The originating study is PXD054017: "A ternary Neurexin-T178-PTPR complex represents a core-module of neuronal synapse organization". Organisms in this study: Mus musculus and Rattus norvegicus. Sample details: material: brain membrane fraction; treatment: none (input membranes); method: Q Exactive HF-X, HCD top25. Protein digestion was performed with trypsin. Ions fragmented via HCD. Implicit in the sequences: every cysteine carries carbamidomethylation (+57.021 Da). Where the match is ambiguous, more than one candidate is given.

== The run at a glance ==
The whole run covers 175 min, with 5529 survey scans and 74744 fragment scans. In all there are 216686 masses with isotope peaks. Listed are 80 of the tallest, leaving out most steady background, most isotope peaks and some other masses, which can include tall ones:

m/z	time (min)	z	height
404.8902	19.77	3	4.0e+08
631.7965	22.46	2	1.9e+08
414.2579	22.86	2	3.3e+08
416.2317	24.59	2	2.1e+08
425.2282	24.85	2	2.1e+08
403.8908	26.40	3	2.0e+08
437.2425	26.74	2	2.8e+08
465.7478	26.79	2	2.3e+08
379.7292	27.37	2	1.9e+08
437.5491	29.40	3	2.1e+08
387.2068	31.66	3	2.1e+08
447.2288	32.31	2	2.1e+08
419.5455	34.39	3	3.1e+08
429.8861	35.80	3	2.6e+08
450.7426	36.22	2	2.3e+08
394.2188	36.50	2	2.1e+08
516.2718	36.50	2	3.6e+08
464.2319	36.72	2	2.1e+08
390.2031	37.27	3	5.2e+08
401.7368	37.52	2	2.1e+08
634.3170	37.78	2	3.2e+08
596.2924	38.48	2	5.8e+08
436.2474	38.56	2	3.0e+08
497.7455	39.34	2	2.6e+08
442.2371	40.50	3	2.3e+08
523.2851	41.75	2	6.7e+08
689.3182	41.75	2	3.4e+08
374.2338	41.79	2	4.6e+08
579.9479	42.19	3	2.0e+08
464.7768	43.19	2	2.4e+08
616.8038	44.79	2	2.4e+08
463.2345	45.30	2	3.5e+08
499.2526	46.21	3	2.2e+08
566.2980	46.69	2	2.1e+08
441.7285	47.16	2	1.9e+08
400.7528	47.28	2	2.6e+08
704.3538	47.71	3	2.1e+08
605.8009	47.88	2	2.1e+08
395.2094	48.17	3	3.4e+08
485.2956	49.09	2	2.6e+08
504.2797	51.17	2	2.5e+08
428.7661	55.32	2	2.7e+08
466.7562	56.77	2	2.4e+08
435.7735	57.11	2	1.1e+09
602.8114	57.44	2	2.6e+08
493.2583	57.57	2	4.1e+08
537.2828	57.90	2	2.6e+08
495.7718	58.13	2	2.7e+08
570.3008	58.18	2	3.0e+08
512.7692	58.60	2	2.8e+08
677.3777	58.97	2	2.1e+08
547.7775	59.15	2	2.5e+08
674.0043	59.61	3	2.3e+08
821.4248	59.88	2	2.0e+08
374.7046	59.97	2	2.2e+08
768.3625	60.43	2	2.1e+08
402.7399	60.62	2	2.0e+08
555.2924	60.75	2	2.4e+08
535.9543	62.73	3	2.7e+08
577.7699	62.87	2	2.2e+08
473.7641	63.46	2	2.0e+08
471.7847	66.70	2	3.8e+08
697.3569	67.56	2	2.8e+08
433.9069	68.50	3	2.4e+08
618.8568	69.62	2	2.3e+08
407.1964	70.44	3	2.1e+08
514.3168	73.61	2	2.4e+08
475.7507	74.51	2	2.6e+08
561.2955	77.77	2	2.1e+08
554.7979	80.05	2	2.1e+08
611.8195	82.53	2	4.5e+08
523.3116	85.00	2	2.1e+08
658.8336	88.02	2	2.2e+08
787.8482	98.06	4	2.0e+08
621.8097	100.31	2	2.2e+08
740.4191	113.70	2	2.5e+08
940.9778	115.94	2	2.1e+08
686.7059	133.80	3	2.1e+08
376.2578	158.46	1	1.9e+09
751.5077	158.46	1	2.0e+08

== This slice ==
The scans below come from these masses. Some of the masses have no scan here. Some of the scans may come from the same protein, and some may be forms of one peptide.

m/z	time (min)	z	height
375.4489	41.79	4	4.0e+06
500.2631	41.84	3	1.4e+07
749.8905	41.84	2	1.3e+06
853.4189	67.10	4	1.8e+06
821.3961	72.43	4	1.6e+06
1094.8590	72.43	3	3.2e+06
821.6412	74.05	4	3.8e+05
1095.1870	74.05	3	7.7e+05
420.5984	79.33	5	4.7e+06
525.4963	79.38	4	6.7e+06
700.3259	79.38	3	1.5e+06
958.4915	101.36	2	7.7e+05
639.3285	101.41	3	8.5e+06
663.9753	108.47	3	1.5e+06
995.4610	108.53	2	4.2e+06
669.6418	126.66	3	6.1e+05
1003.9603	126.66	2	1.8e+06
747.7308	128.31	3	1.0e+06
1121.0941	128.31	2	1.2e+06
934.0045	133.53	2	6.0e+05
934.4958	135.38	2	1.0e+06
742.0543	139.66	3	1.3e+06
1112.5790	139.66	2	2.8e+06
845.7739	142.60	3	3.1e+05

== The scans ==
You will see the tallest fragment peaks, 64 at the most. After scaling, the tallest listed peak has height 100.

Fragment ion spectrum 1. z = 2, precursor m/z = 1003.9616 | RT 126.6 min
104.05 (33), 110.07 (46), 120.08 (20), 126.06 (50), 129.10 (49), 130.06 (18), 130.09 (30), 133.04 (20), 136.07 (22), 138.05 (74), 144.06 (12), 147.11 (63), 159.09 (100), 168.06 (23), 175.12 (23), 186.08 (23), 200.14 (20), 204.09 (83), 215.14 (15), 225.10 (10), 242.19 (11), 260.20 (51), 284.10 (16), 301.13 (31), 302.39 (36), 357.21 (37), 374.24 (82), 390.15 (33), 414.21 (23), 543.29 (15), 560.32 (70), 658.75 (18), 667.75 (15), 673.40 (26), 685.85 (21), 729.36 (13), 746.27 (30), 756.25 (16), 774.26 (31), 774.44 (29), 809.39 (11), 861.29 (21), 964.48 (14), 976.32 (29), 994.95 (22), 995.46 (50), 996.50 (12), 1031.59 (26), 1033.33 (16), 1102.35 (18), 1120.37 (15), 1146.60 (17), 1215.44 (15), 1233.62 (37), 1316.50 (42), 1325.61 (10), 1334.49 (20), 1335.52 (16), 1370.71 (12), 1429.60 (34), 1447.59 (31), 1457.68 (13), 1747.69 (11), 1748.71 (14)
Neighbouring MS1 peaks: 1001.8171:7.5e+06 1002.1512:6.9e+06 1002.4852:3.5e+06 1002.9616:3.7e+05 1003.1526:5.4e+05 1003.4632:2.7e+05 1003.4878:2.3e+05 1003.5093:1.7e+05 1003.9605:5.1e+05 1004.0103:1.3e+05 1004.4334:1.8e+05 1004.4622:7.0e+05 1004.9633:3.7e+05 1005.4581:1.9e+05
Best hit: [-17.0265]-QFMCSHSDGSLTLWNLK (very high)
Peaks accounted for: Imm-M at 104.05, Imm-H at 110.07, Imm-F at 120.08, y1-H2O at 129.10, y1-NH3 at 130.09, Imm-C(cam) at 133.04, y1 at 147.11, Imm-W at 159.09, int(LT) at 215.14, int(SH) at 225.10, y2-H2O at 242.19, y2 at 260.20, int(WN) at 301.13, y3-NH3 at 357.21, y3 at 374.24, b3 at 390.15, int(LWN) at 414.21, y4-NH3 at 543.29, y4 at 560.32, b12-H2O++ at 658.75, b12++ at 667.75, y5 at 673.40, y12++ at 685.85, y13++ at 729.36, a6 at 746.27, b6-H2O at 756.25, b6 at 774.26, y6 at 774.44, y14++ at 809.39, b7 at 861.29, b8 at 976.32, p-H2O++ at 994.95, p-NH3++ at 995.46, y9 at 1031.59, b9 at 1033.33, b10-H2O at 1102.35, b10 at 1120.37, y10 at 1146.60, b11-H2O at 1215.44, y11 at 1233.62, b12-H2O at 1316.50, b12 at 1334.49, b12 13C at 1335.52, y12 at 1370.71, b13-H2O at 1429.60, b13 at 1447.59, y13 at 1457.68, b15 at 1747.69, b15 13C at 1748.71

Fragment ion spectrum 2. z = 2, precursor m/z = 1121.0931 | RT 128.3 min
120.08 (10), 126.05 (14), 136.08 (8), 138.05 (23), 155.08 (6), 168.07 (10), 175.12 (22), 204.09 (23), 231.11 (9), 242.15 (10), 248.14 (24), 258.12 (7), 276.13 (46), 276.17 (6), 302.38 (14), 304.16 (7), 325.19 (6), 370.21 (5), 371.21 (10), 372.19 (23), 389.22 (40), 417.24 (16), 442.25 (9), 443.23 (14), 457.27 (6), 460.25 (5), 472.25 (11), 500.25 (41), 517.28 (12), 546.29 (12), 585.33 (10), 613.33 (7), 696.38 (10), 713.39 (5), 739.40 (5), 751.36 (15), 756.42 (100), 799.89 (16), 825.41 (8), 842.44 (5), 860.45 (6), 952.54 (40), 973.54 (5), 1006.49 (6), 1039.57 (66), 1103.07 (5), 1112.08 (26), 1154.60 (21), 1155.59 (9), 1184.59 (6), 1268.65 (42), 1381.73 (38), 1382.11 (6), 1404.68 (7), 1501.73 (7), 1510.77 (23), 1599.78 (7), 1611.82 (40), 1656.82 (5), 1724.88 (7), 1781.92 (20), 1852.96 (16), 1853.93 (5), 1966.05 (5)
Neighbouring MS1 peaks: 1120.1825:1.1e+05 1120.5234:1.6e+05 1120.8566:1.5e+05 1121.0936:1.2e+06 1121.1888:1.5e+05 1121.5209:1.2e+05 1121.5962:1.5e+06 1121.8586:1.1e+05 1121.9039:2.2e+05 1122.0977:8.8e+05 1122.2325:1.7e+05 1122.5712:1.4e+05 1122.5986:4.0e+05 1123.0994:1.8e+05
Best hit: QFIAGLTELNDSPVPLELER (very high)
Peaks accounted for: Imm-F at 120.08, y1 at 175.12, int(IAG) at 242.15, a2 at 248.14, b2-H2O at 258.12, b2 at 276.13, y2 at 304.16, b3-H2O at 371.21, b3-NH3 at 372.19, b3 at 389.22, y3 at 417.24, b4-H2O at 442.25, b4-NH3 at 443.23, b4 at 460.25, b5-NH3 at 500.25, b5 at 517.28, y4 at 546.29, b6-NH3 at 613.33, b7-H2O at 713.39, y6-NH3 at 739.40, y6 at 756.42, b8-H2O at 842.44, b8 at 860.45, y8 at 952.54, b9 at 973.54, y9 at 1039.57, p-H2O++ at 1112.08, y10 at 1154.60, y10 13C at 1155.59, b11-H2O at 1184.59, y11 at 1268.65, y12 at 1381.73, y13 at 1510.77, y14 at 1611.82, y16 at 1781.92, y17 at 1852.96, y18 at 1966.05

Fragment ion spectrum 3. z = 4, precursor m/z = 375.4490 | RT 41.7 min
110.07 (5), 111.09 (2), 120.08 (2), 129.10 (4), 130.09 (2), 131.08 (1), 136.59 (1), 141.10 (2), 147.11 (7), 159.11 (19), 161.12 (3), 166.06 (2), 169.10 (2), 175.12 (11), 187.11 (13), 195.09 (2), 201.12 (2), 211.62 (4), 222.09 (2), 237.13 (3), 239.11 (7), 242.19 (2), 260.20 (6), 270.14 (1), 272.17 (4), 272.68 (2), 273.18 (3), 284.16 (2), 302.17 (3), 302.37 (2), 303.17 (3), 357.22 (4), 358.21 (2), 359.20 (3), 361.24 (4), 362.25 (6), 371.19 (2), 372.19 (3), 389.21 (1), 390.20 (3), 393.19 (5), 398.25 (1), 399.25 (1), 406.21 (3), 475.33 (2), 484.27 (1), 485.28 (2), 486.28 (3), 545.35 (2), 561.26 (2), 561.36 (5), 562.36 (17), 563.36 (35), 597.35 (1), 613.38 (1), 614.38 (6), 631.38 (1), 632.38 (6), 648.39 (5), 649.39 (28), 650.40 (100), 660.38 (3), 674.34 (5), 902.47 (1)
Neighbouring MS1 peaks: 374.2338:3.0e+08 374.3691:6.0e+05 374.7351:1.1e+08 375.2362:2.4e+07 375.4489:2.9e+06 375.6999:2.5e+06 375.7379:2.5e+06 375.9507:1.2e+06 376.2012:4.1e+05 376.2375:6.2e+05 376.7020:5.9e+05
Best hit: THPGPVVHLSDSPR (high)
Peaks accounted for: Imm-H at 110.07, y2++ at 136.59, y1 at 175.12, b2 at 239.11, y2 at 272.17, y3 at 359.20, p-NH3++++ at 371.19, b4 at 393.19, y7++ at 406.21, y5 at 561.26, y6 at 674.34

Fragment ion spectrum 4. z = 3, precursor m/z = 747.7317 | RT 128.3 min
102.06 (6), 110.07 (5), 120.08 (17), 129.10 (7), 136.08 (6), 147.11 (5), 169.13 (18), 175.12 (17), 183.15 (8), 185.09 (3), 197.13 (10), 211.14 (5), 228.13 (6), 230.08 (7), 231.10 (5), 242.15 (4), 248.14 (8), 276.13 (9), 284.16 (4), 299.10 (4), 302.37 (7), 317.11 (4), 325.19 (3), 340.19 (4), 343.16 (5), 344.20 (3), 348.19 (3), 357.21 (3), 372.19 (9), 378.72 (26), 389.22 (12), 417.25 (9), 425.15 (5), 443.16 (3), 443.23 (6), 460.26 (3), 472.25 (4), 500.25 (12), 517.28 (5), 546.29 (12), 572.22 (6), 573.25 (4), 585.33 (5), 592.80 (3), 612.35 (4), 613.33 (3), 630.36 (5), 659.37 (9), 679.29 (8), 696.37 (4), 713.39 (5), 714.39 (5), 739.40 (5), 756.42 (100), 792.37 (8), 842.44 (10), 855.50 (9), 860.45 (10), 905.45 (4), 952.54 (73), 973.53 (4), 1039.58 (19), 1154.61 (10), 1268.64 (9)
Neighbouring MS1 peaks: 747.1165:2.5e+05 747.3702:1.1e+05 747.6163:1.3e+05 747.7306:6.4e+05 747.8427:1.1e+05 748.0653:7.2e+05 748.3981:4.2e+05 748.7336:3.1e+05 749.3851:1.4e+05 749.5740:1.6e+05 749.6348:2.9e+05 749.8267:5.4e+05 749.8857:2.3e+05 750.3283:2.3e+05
The same neutral mass as scan 2, at another charge and at about the same time. Recurring here: that scan's y1, y3, y4, y6, y8, y9, y10 and y11.
Best hit: QFIAGLTELNDSPVPLELER (very high)
Peaks accounted for: Imm-E at 102.06, Imm-F at 120.08, int(PV-CO) at 169.13, y1 at 175.12, int(PL-CO) at 183.15, int(SP) at 185.09, int(PV) at 197.13, int(PL) at 211.14, int(LN) at 228.13, int(ND) at 230.08, int(TE) at 231.10, int(IAG) at 242.15, a2 at 248.14, b2 at 276.13, int(SPV) at 284.16, int(NDS-H2O) at 299.10, int(NDS) at 317.11, int(PLE) at 340.19, int(LND) at 343.16, b3-NH3 at 372.19, y6++ at 378.72, b3 at 389.22, y3 at 417.25, b4-NH3 at 443.23, b4 at 460.26, b5-NH3 at 500.25, b5 at 517.28, y4 at 546.29, b6-H2O at 612.35, b6-NH3 at 613.33, b6 at 630.36, y5 at 659.37, b7-H2O at 713.39, y6-NH3 at 739.40, y6 at 756.42, b8-H2O at 842.44, y7 at 855.50, b8 at 860.45, y8 at 952.54, b9 at 973.53, y9 at 1039.58, y10 at 1154.61, y11 at 1268.64

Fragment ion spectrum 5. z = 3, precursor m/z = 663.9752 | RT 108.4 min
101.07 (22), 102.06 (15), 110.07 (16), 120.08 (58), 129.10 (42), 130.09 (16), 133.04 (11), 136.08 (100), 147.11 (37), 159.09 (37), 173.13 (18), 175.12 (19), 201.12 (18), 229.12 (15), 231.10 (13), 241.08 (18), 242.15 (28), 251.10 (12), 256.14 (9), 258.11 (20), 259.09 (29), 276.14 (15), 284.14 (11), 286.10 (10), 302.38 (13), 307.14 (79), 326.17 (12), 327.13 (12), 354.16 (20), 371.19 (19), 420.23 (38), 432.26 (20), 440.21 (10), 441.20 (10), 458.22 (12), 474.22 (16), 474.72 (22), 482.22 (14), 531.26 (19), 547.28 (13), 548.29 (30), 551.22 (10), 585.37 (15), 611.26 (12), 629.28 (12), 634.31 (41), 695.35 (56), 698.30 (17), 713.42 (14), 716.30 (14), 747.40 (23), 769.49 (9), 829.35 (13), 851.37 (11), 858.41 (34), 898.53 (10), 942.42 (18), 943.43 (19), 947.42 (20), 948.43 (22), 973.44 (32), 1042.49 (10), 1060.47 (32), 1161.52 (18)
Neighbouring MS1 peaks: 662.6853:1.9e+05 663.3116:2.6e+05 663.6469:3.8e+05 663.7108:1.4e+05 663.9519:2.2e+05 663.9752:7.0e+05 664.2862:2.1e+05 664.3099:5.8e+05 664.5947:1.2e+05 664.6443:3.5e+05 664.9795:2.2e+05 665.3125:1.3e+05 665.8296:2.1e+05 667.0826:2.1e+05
Best hit: EEIQESLTSDYFQICK (very high)
Peaks accounted for: Imm-Q at 101.07, a1 at 102.06, Imm-F at 120.08, y1-H2O at 129.10, y1-NH3 at 130.09, Imm-C(cam) at 133.04, Imm-Y at 136.08, y1 at 147.11, int(SL-CO) at 173.13, int(SL) at 201.12, a2 at 231.10, b2-H2O at 241.08, int(IQ) at 242.15, int(QE) at 258.11, b2 at 259.09, int(FQ) at 276.14, y2 at 307.14, b3-H2O at 354.16, int(EIQ) at 371.19, y3 at 420.23, int(IQES) at 458.22, b4-H2O at 482.22, y4-NH3 at 531.26, y4 at 548.29, b5-H2O at 611.26, b5 at 629.28, y5 at 695.35, b6-H2O at 698.30, b6 at 716.30, y6 at 858.41, y7 at 973.44, y8 at 1060.47, y9 at 1161.52
Likely also present: YQGHVEDLVPWIDECK (3+), giving y4 at 551.22, b7 at 829.35, b8 at 942.42, y7 at 947.42

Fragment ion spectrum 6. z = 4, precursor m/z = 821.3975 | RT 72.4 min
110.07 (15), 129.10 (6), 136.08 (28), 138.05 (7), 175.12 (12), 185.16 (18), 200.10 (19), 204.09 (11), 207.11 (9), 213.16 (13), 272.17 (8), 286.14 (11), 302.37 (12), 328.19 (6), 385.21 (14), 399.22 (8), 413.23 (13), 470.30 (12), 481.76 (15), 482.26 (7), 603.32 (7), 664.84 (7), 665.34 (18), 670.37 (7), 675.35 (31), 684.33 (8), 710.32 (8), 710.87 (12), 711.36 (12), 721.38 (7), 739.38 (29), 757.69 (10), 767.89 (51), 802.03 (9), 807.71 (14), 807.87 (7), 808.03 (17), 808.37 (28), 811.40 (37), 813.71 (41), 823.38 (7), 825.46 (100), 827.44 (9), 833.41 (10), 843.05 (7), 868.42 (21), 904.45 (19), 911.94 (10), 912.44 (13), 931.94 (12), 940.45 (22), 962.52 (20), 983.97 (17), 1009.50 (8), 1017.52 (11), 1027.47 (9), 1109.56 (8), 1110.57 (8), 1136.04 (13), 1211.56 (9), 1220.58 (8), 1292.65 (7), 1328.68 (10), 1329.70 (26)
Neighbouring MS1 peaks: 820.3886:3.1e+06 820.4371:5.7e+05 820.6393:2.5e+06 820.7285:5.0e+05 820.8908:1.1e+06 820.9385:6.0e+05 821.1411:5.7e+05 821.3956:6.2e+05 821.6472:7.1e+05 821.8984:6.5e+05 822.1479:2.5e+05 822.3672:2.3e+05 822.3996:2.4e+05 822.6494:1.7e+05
Best hit: VLDGLTASSPGSGSSSGSNSGGAGSGSVHPGGTAGLPR (very high)
Peaks accounted for: Imm-H at 110.07, y1 at 175.12, a2 at 185.16, b2 at 213.16, y2 at 272.17, int(LDG) at 286.14, b3 at 328.19, b4 at 385.21, int(LDGL) at 399.22, y9++ at 413.23, y10++ at 481.76, y10++ 13C at 482.26, y13++ at 603.32, b7 at 670.37, y15++ at 675.35, y16++ at 710.87, y16++ 13C at 711.36, y17++ at 739.38, y18++ at 767.89, y19++ at 811.40, y29+++ at 813.71, y9 at 825.46, y20++ at 868.42, y21++ at 911.94, y21++ 13C at 912.44, y22-NH3++ at 931.94, y22++ at 940.45, y10 at 962.52, y23++ at 983.97, y24++ at 1027.47, y14 at 1292.65

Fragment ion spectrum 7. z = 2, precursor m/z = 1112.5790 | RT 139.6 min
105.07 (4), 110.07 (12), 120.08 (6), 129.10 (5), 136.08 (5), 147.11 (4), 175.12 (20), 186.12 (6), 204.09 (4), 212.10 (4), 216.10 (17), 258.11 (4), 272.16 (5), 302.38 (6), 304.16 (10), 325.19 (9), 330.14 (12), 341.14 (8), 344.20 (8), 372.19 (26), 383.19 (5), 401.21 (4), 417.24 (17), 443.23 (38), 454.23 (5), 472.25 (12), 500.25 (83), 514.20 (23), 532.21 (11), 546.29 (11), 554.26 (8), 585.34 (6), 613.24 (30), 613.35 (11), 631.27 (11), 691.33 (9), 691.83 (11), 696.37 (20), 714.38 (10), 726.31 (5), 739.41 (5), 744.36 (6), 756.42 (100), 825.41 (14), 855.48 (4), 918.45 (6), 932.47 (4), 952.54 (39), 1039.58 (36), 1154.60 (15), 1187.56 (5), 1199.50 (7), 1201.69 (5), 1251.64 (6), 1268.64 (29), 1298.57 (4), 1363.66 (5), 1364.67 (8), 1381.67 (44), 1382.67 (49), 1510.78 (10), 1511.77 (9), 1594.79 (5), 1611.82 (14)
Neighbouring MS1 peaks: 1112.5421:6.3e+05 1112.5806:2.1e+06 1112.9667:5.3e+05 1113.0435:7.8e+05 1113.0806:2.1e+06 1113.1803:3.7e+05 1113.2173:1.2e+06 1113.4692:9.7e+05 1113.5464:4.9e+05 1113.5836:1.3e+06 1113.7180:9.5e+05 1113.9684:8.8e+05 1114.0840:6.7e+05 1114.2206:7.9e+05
Relative to scan 2, the neutral mass is about 17.03 Da lighter. Recurring here: that scan's y4, y6, y8, y9, y10, y11, y13 and y14. Shifted by that mass: scan 2's b3 to 372.19, b4 to 443.23, b5 to 500.25.
Best hit: [-17.0265]-QFIAGLTELNDSPVPLELER (very high)
Peaks accounted for: Imm-F at 120.08, y1 at 175.12, int(GLT) at 272.16, y2 at 304.16, a3 at 344.20, b3 at 372.19, int(GLTE) at 401.21, y3 at 417.24, b4 at 443.23, a5 at 472.25, b5 at 500.25, y4 at 546.29, b7-H2O at 696.37, b7 at 714.38, y6 at 756.42, b8-H2O at 825.41, y8 at 952.54, y9 at 1039.58, y10 at 1154.60, y11 at 1268.64, y13 at 1510.78, y13 13C at 1511.77, y14-NH3 at 1594.79, y14 at 1611.82

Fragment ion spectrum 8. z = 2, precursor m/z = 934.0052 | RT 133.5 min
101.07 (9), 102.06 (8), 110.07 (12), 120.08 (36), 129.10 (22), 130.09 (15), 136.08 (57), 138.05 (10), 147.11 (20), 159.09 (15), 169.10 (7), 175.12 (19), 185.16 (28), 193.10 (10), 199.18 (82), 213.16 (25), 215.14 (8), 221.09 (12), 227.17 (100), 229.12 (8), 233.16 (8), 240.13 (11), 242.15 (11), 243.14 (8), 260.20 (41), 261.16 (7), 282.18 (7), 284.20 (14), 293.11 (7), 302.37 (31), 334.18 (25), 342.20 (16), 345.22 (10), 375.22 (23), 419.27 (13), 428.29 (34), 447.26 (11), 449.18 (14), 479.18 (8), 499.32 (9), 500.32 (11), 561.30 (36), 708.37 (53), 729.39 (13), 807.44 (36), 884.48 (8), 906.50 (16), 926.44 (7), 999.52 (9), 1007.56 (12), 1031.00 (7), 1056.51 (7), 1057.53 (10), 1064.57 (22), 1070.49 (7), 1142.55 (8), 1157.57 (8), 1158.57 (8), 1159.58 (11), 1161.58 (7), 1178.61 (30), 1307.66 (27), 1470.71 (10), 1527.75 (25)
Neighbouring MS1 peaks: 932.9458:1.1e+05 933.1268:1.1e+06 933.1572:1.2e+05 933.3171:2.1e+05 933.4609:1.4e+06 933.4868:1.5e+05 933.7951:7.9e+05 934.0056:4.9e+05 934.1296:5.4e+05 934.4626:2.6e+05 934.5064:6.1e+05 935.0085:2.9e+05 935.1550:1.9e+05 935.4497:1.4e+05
Best hit: LLIGYENGTVVFWDLK (very high)
Peaks accounted for: Imm-E at 102.06, Imm-F at 120.08, y1-H2O at 129.10, y1-NH3 at 130.09, Imm-Y at 136.08, y1 at 147.11, Imm-W at 159.09, int(GY-CO) at 193.10, a2 at 199.18, int(GY) at 221.09, b2 at 227.17, int(DL) at 229.12, y2 at 260.20, int(LIG) at 284.20, int(YE) at 293.11, int(IGY) at 334.18, y3 at 375.22, int(LIGY) at 447.26, int(FWD) at 449.18, y4 at 561.30, y5 at 708.37, y6 at 807.44, y7 at 906.50, y8 at 1007.56, y9 at 1064.57, y10-NH3 at 1161.58, y10 at 1178.61, y11 at 1307.66, y12 at 1470.71, y13 at 1527.75
Likely also present: IVEFLQSFDEITAM[+15.9949]TGDGVNDAPALK (3+), giving b2 at 213.16, b3 at 342.20, y4 at 428.29, y5 at 499.32, y9 at 884.48, y10 at 999.52, y12 at 1157.57

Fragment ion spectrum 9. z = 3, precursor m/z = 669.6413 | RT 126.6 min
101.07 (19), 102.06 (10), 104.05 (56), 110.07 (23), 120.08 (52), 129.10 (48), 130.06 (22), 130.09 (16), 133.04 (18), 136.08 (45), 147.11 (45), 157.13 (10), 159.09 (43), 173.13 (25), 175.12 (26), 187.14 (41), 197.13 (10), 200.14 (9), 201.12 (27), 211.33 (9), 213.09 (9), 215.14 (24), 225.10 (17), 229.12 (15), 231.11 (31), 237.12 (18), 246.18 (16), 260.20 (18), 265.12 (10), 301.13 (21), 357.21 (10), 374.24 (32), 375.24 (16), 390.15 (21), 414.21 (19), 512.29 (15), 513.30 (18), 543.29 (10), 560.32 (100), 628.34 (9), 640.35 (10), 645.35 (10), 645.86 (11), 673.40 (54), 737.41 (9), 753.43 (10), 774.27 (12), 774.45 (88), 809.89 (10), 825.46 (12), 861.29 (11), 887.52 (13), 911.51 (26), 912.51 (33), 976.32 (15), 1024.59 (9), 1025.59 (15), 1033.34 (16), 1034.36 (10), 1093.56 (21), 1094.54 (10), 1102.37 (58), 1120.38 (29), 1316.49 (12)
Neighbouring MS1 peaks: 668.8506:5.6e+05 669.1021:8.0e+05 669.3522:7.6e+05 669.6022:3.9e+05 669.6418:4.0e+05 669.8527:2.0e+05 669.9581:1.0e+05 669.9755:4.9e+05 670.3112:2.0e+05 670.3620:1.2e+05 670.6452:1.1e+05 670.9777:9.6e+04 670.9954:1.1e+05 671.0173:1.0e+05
The same neutral mass as scan 1, at another charge and at about the same time. Recurring here: scan 1's b9, b10, y1, y2, y3, y4, y5 and y6.
Best hit: [-17.0265]-QFMCSHSDGSLTLWNLK (very high)
Peaks accounted for: Imm-Q at 101.07, Imm-M at 104.05, Imm-H at 110.07, Imm-F at 120.08, y1-H2O at 129.10, y1-NH3 at 130.09, Imm-C(cam) at 133.04, y1 at 147.11, Imm-W at 159.09, int(SL-CO) at 173.13, int(LT-CO) at 187.14, int(LT-H2O) at 197.13, int(SL) at 201.12, int(LT) at 215.14, int(SH) at 225.10, a2 at 231.11, y2 at 260.20, int(WN) at 301.13, y3-NH3 at 357.21, y3 at 374.24, b3 at 390.15, int(LWN) at 414.21, y4-NH3 at 543.29, y4 at 560.32, y5 at 673.40, b6 at 774.27, y6 at 774.45, b7 at 861.29, y7 at 887.52, b8 at 976.32, b9 at 1033.34, b10-H2O at 1102.37, b10 at 1120.38, b12-H2O at 1316.49
Likely also present: KPDVNWGSSTQALTYLSALQHSIR (4+), giving y1 at 175.12, y3 at 375.24, y4 at 512.29, y5 at 640.35, y6 at 753.43, y8 at 911.51, y9 at 1024.59

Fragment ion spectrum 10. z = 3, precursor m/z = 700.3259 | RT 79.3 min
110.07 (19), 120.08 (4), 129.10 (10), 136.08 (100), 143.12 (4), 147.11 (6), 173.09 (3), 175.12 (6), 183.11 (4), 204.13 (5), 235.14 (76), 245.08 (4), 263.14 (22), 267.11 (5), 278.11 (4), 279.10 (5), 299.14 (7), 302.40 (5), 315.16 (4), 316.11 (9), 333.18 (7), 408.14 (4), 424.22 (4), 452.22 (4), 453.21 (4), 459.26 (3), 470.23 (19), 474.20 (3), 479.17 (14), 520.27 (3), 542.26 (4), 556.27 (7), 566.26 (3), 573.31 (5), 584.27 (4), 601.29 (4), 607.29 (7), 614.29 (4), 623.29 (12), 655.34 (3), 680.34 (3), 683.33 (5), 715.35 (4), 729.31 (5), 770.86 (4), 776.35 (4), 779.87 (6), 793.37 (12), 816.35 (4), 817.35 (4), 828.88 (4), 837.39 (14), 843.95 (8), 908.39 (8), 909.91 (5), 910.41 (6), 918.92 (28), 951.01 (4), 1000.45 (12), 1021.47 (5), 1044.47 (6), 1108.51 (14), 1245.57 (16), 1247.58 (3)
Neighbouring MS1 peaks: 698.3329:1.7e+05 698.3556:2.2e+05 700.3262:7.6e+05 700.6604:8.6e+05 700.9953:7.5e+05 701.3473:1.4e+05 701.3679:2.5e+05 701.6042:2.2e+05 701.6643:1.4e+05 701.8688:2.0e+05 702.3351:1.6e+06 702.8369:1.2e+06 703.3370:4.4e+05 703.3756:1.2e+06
Best hit: VYYDEAIHSIDWHHEGK (very high)
Peaks accounted for: Imm-H at 110.07, y1-H2O at 129.10, Imm-Y at 136.08, y1 at 147.11, y2 at 204.13, a2 at 235.14, int(DE) at 245.08, b2 at 263.14, int(HE) at 267.11, int(YD) at 279.10, y3-H2O at 315.16, int(DEA) at 316.11, y3 at 333.18, int(YDE) at 408.14, y4-H2O at 452.22, y4-NH3 at 453.21, y4 at 470.23, int(YDEA) at 479.17, y5 at 607.29, y10-H2O++ at 614.29, y10++ at 623.29, y12++ at 715.35, y13-H2O++ at 770.86, y6-NH3 at 776.35, y13++ at 779.87, y6 at 793.37, y14++ at 837.39, y7 at 908.39, y15-H2O++ at 909.91, y15-NH3++ at 910.41, y15++ at 918.92, y16++ at 1000.45, y8 at 1021.47, y9 at 1108.51, y10 at 1245.57

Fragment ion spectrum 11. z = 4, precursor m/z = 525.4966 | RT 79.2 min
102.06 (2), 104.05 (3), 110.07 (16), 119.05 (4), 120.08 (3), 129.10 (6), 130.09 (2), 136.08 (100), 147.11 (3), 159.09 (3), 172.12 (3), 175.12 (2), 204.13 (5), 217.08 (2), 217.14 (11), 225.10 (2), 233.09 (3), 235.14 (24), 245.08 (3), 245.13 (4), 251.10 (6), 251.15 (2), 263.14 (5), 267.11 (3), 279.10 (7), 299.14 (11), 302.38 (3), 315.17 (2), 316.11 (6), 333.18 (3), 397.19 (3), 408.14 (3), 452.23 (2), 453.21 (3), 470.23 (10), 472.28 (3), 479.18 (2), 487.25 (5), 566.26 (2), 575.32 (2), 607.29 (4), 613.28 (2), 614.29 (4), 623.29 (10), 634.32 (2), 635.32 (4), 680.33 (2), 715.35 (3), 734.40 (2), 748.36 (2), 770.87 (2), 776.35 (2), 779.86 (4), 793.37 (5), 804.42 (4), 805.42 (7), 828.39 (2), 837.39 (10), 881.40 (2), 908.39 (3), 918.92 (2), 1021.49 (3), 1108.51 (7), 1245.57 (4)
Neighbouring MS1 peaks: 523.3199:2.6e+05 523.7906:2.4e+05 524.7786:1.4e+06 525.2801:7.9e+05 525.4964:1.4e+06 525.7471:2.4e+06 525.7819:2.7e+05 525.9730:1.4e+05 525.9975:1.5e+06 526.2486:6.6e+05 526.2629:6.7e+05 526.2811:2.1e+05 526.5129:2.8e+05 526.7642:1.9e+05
The same neutral mass as scan 10, in a different charge state and at about the same time. The peaks in common include scan 10's y8, y9, y10, y10++, y12++, y13++, y14++ and y15++.
Best hit: VYYDEAIHSIDWHHEGK (very high)
Peaks accounted for: Imm-E at 102.06, Imm-H at 110.07, y1-H2O at 129.10, y1-NH3 at 130.09, Imm-Y at 136.08, y1 at 147.11, Imm-W at 159.09, y2 at 204.13, int(DE-CO) at 217.08, int(HS) at 225.10, a2 at 235.14, int(DE) at 245.08, b2-H2O at 245.13, int(YD-CO) at 251.10, int(IH) at 251.15, b2 at 263.14, int(HE) at 267.11, int(YD) at 279.10, y3-H2O at 315.17, int(DEA) at 316.11, y3 at 333.18, y6++ at 397.19, int(YDE) at 408.14, y4-H2O at 452.23, y4-NH3 at 453.21, y4 at 470.23, int(YDEA) at 479.18, y5 at 607.29, y10-H2O++ at 614.29, y10++ at 623.29, y12++ at 715.35, y13-H2O++ at 770.87, y6-NH3 at 776.35, y13++ at 779.86, y6 at 793.37, y14-H2O++ at 828.39, y14++ at 837.39, y7 at 908.39, y15++ at 918.92, y8 at 1021.49, y9 at 1108.51, y10 at 1245.57

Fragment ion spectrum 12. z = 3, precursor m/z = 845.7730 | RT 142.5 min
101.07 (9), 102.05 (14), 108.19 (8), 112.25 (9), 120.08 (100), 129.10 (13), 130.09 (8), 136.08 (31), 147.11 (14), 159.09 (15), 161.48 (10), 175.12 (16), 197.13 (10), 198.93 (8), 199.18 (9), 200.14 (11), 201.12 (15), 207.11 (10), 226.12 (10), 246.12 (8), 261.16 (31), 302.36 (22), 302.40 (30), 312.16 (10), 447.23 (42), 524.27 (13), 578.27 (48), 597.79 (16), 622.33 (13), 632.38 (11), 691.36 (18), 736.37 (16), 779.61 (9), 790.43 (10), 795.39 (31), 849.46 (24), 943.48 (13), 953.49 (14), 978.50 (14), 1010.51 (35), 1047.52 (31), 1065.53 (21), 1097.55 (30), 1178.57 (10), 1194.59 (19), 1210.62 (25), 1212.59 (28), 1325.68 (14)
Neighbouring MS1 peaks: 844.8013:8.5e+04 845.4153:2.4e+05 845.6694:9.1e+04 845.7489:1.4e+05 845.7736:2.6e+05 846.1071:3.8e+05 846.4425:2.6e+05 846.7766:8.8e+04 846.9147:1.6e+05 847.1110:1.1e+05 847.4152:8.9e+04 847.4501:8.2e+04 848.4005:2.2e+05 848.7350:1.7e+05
Best hit: GNTHIVNIESFILSGYVIMWNK (very high)
Peaks accounted for: Imm-E at 102.05, Imm-F at 120.08, y1-H2O at 129.10, y1-NH3 at 130.09, Imm-Y at 136.08, y1 at 147.11, Imm-W at 159.09, int(LS) at 201.12, y2 at 261.16, y3 at 447.23, b10-H2O++ at 524.27, y4 at 578.27, b11-H2O++ at 597.79, b6 at 622.33, y5 at 691.36, b7 at 736.37, y6 at 790.43, b8 at 849.46, y7 at 953.49, b9 at 978.50, y8 at 1010.51, b10-H2O at 1047.52, b10 at 1065.53, y9 at 1097.55, b11-H2O at 1194.59, y10 at 1210.62, b11 at 1212.59, b12 at 1325.68

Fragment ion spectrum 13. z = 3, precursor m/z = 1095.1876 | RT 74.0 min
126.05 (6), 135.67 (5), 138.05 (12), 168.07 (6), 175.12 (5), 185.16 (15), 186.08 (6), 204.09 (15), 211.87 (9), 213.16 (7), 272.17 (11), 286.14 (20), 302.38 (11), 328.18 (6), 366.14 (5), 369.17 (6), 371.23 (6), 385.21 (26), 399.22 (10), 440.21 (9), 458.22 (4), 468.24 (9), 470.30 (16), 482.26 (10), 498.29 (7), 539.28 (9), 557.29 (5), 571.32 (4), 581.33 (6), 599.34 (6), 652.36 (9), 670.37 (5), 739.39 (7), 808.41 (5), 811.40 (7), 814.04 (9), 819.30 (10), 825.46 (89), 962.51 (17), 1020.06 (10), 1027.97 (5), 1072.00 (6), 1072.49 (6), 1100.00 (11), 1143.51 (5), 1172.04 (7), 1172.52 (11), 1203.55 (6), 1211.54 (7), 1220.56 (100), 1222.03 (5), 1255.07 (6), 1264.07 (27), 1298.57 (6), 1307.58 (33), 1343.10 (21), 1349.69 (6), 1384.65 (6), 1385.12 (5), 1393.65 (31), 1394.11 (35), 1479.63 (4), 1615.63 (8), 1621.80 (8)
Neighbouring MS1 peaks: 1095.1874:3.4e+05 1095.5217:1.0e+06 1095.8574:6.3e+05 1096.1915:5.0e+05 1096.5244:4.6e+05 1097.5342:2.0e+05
Compared with scan 6, the neutral mass is about 0.98 Da heavier. Shared peaks include that scan's b4, b7, y1, y2, y9, y10, y17++ and y19++. Shifted by that mass, divided by the ion's charge: scan 6's y24++ to 1027.97.
Best hit: VLDGLTASSPGSGSSSGSN[+0.9840]SGGAGSGSVHPGGTAGLPR (high)
Peaks accounted for: y1 at 175.12, a2 at 185.16, b2 at 213.16, y2 at 272.17, int(LDG) at 286.14, b3 at 328.18, b4 at 385.21, int(LDGL) at 399.22, a5 at 470.30, b5 at 498.29, b6-H2O at 581.33, b6 at 599.34, b7-H2O at 652.36, b7 at 670.37, y17++ at 739.39, y9-NH3 at 808.41, y19++ at 811.40, y9 at 825.46, y10 at 962.51, y24++ at 1027.97, y26++ at 1100.00, y27++ at 1143.51, y28++ at 1172.04, y28++ 13C at 1172.52, y29++ at 1220.56, y30-H2O++ at 1255.07, y30++ at 1264.07, y31++ at 1307.58, y32++ at 1343.10, y15 at 1349.69, y33-H2O++ at 1384.65, y33-NH3++ at 1385.12, y33++ at 1393.65, y19 at 1621.80

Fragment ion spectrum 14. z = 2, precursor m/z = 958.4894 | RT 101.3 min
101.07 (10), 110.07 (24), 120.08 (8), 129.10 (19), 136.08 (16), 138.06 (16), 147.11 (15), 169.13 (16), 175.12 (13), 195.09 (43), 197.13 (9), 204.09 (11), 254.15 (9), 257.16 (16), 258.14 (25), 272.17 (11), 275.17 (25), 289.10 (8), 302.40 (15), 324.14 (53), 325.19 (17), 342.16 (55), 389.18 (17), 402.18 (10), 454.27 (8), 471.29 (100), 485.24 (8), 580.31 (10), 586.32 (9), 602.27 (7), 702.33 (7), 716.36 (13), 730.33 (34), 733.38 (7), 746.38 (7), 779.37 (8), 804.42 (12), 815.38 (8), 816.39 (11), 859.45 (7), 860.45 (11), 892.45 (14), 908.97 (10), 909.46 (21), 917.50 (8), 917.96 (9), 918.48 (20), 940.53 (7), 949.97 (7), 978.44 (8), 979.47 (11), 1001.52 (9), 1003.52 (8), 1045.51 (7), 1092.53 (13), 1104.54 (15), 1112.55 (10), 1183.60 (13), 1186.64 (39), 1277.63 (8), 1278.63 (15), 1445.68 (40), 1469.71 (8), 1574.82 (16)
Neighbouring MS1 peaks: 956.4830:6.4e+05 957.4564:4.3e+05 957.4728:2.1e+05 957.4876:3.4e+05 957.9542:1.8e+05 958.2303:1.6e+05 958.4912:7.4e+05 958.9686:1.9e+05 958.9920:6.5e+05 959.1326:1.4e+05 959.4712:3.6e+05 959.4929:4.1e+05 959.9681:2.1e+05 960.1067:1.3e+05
Best hit: HGFPYQPTALAFDPVQK (very high)
Peaks accounted for: Imm-Q at 101.07, Imm-H at 110.07, Imm-F at 120.08, y1-H2O at 129.10, Imm-Y at 136.08, y1 at 147.11, int(PV-CO) at 169.13, b2 at 195.09, int(PV) at 197.13, y2-H2O at 257.16, y2-NH3 at 258.14, y2 at 275.17, b3-H2O at 324.14, int(PVQ) at 325.19, b3 at 342.16, int(PYQ) at 389.18, y4-NH3 at 454.27, y4 at 471.29, y5 at 586.32, b5 at 602.27, a6 at 702.33, y6-NH3 at 716.36, b6 at 730.33, y6 at 733.38, y7 at 804.42, y8 at 917.50, p-NH3++ at 949.97, b10 at 1112.55, b11 at 1183.60, y11 at 1186.64, b13 at 1445.68, y14 at 1574.82

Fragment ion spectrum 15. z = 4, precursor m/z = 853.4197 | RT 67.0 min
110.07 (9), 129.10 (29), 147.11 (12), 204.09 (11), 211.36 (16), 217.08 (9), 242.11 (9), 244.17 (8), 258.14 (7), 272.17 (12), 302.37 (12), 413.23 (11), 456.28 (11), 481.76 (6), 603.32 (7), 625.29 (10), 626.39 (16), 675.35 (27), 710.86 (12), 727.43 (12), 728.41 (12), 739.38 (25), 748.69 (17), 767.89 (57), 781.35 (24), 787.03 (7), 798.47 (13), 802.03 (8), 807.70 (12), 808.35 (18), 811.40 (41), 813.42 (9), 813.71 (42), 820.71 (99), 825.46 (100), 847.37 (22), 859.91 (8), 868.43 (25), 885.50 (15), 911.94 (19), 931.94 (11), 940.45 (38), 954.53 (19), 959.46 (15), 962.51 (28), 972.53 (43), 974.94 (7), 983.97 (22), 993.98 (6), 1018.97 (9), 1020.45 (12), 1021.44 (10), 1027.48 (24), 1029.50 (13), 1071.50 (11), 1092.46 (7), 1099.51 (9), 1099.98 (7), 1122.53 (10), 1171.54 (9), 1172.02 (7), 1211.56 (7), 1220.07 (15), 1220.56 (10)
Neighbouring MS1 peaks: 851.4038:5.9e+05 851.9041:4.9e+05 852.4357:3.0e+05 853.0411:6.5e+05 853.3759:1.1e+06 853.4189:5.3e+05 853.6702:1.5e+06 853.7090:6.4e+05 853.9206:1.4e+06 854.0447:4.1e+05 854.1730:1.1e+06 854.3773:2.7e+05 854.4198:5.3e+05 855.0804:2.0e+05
Against scan 6, the neutral mass is about 128.09 Da heavier. The peaks in common include scan 6's y18++, y19++, y20++, y21++, y22++, y23++, y24++ and y29+++. Moved by the same mass: that scan's b3 to 456.28 (b4 here), b7 to 798.47 (b8 here).
Best hit: KVLDGLTASSPGSGSSSGSNSGGAGSGSVHPGGTAGLPR (very high)
Peaks accounted for: Imm-H at 110.07, int(SPG) at 242.11, y2 at 272.17, y9++ at 413.23, b4 at 456.28, y10++ at 481.76, y13++ at 603.32, b6 at 626.39, y15++ at 675.35, y16++ at 710.86, b7 at 727.43, y8 at 728.41, y17++ at 739.38, y18++ at 767.89, b8 at 798.47, y19++ at 811.40, y29+++ at 813.71, y9 at 825.46, y20-NH3++ at 859.91, y20++ at 868.43, b9 at 885.50, y21++ at 911.94, y22-NH3++ at 931.94, y22++ at 940.45, b10-H2O at 954.53, y10 at 962.51, b10 at 972.53, y23++ at 983.97, y24-NH3++ at 1018.97, y24++ at 1027.48, y26++ at 1099.51, y28++ at 1171.54, y28++ 13C at 1172.02, y29-NH3++ at 1211.56, y29++ at 1220.07, y29++ 13C at 1220.56

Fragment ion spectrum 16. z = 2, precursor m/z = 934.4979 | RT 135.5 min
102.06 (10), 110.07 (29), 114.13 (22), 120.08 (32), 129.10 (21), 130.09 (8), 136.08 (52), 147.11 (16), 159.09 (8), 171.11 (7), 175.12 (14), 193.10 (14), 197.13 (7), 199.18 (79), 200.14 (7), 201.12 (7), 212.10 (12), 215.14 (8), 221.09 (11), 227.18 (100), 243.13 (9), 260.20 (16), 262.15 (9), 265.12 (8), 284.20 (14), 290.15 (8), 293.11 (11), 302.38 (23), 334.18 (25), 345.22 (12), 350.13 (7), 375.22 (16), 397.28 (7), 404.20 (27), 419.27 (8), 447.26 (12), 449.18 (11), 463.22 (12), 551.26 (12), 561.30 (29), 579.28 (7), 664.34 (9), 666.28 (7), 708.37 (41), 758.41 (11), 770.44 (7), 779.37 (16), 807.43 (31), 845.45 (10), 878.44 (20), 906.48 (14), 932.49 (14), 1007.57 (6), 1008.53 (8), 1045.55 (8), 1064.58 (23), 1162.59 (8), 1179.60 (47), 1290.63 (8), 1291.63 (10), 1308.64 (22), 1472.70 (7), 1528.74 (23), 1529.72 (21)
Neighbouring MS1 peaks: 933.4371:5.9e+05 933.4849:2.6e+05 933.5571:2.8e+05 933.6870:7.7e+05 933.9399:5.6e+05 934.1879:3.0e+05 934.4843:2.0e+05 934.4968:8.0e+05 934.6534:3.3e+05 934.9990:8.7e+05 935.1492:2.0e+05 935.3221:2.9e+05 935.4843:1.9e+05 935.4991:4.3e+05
Compared with scan 8, this peptide measures about 0.99 Da heavier. Recurring here: scan 8's y1, y2, y3, y4, y5, y6, y8 and y9. Moved by the same mass: scan 8's y10 to 1179.60, y11 to 1308.64, y13 to 1528.74.
Best hit: LLIGYEN[+0.9840]GTVVFWDLK (very high)
Peaks accounted for: Imm-E at 102.06, Imm-F at 120.08, y1-H2O at 129.10, y1-NH3 at 130.09, Imm-Y at 136.08, y1 at 147.11, Imm-W at 159.09, int(IG) at 171.11, int(GY-CO) at 193.10, a2 at 199.18, int(TV) at 201.12, int(GY) at 221.09, b2 at 227.18, y2 at 260.20, int(YE-CO) at 265.12, int(LIG) at 284.20, int(YE) at 293.11, int(IGY) at 334.18, int(GYE) at 350.13, y3 at 375.22, b4 at 397.28, int(LIGY) at 447.26, int(FWD) at 449.18, int(IGYE) at 463.22, y4 at 561.30, y5 at 708.37, y6 at 807.43, y8 at 1007.57, y9 at 1064.58, y10-NH3 at 1162.59, y10 at 1179.60, y11-NH3 at 1291.63, y11 at 1308.64, y13 at 1528.74, y13 13C at 1529.72

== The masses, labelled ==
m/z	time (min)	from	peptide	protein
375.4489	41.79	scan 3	THPGPVVHLSDSPR	Stxbp5l
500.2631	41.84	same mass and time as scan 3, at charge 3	THPGPVVHLSDSPR	Stxbp5l
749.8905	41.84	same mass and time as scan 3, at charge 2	THPGPVVHLSDSPR	Stxbp5l
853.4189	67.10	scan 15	KVLDGLTASSPGSGSSSGSNSGGAGSGSVHPGGTAGLPR	Stxbp5l
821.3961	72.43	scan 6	VLDGLTASSPGSGSSSGSNSGGAGSGSVHPGGTAGLPR	Stxbp5l
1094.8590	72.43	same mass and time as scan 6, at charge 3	VLDGLTASSPGSGSSSGSNSGGAGSGSVHPGGTAGLPR	Stxbp5l
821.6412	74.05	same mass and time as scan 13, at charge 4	VLDGLTASSPGSGSSSGSN[+0.9840]SGGAGSGSVHPGGTAGLPR	Stxbp5l
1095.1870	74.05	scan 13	VLDGLTASSPGSGSSSGSN[+0.9840]SGGAGSGSVHPGGTAGLPR	Stxbp5l
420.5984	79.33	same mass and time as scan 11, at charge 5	VYYDEAIHSIDWHHEGK	Stxbp5l
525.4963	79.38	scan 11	VYYDEAIHSIDWHHEGK	Stxbp5l
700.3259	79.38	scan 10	VYYDEAIHSIDWHHEGK	Stxbp5l
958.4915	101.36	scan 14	HGFPYQPTALAFDPVQK	Stxbp5l
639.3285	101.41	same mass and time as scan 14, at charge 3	HGFPYQPTALAFDPVQK	Stxbp5l
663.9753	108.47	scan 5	EEIQESLTSDYFQICK	Stxbp5l
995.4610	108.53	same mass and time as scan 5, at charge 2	EEIQESLTSDYFQICK	Stxbp5l
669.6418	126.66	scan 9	[-17.0265]-QFMCSHSDGSLTLWNLK	Stxbp5l
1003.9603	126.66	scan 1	[-17.0265]-QFMCSHSDGSLTLWNLK	Stxbp5l
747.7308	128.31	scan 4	QFIAGLTELNDSPVPLELER	a variant or close relative of Stxbp5l
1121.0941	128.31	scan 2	QFIAGLTELNDSPVPLELER	a variant or close relative of Stxbp5l
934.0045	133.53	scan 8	LLIGYENGTVVFWDLK	Stxbp5l
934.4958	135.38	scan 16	LLIGYEN[+0.9840]GTVVFWDLK	Stxbp5l
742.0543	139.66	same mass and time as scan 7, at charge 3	[-17.0265]-QFIAGLTELNDSPVPLELER	a variant or close relative of Stxbp5l
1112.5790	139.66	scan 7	[-17.0265]-QFIAGLTELNDSPVPLELER	a variant or close relative of Stxbp5l
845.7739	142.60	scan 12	GNTHIVNIESFILSGYVIMWNK	Stxbp5l

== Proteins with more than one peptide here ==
- Scans 1, 2, 3, 4, 5, 6, 7, 8, 9, 10, 11, 12, 13, 14, 15 and 16: 10 peptides of Syntaxin-binding protein 5-like (Stxbp5l, Q5DQR4) or of its close relatives.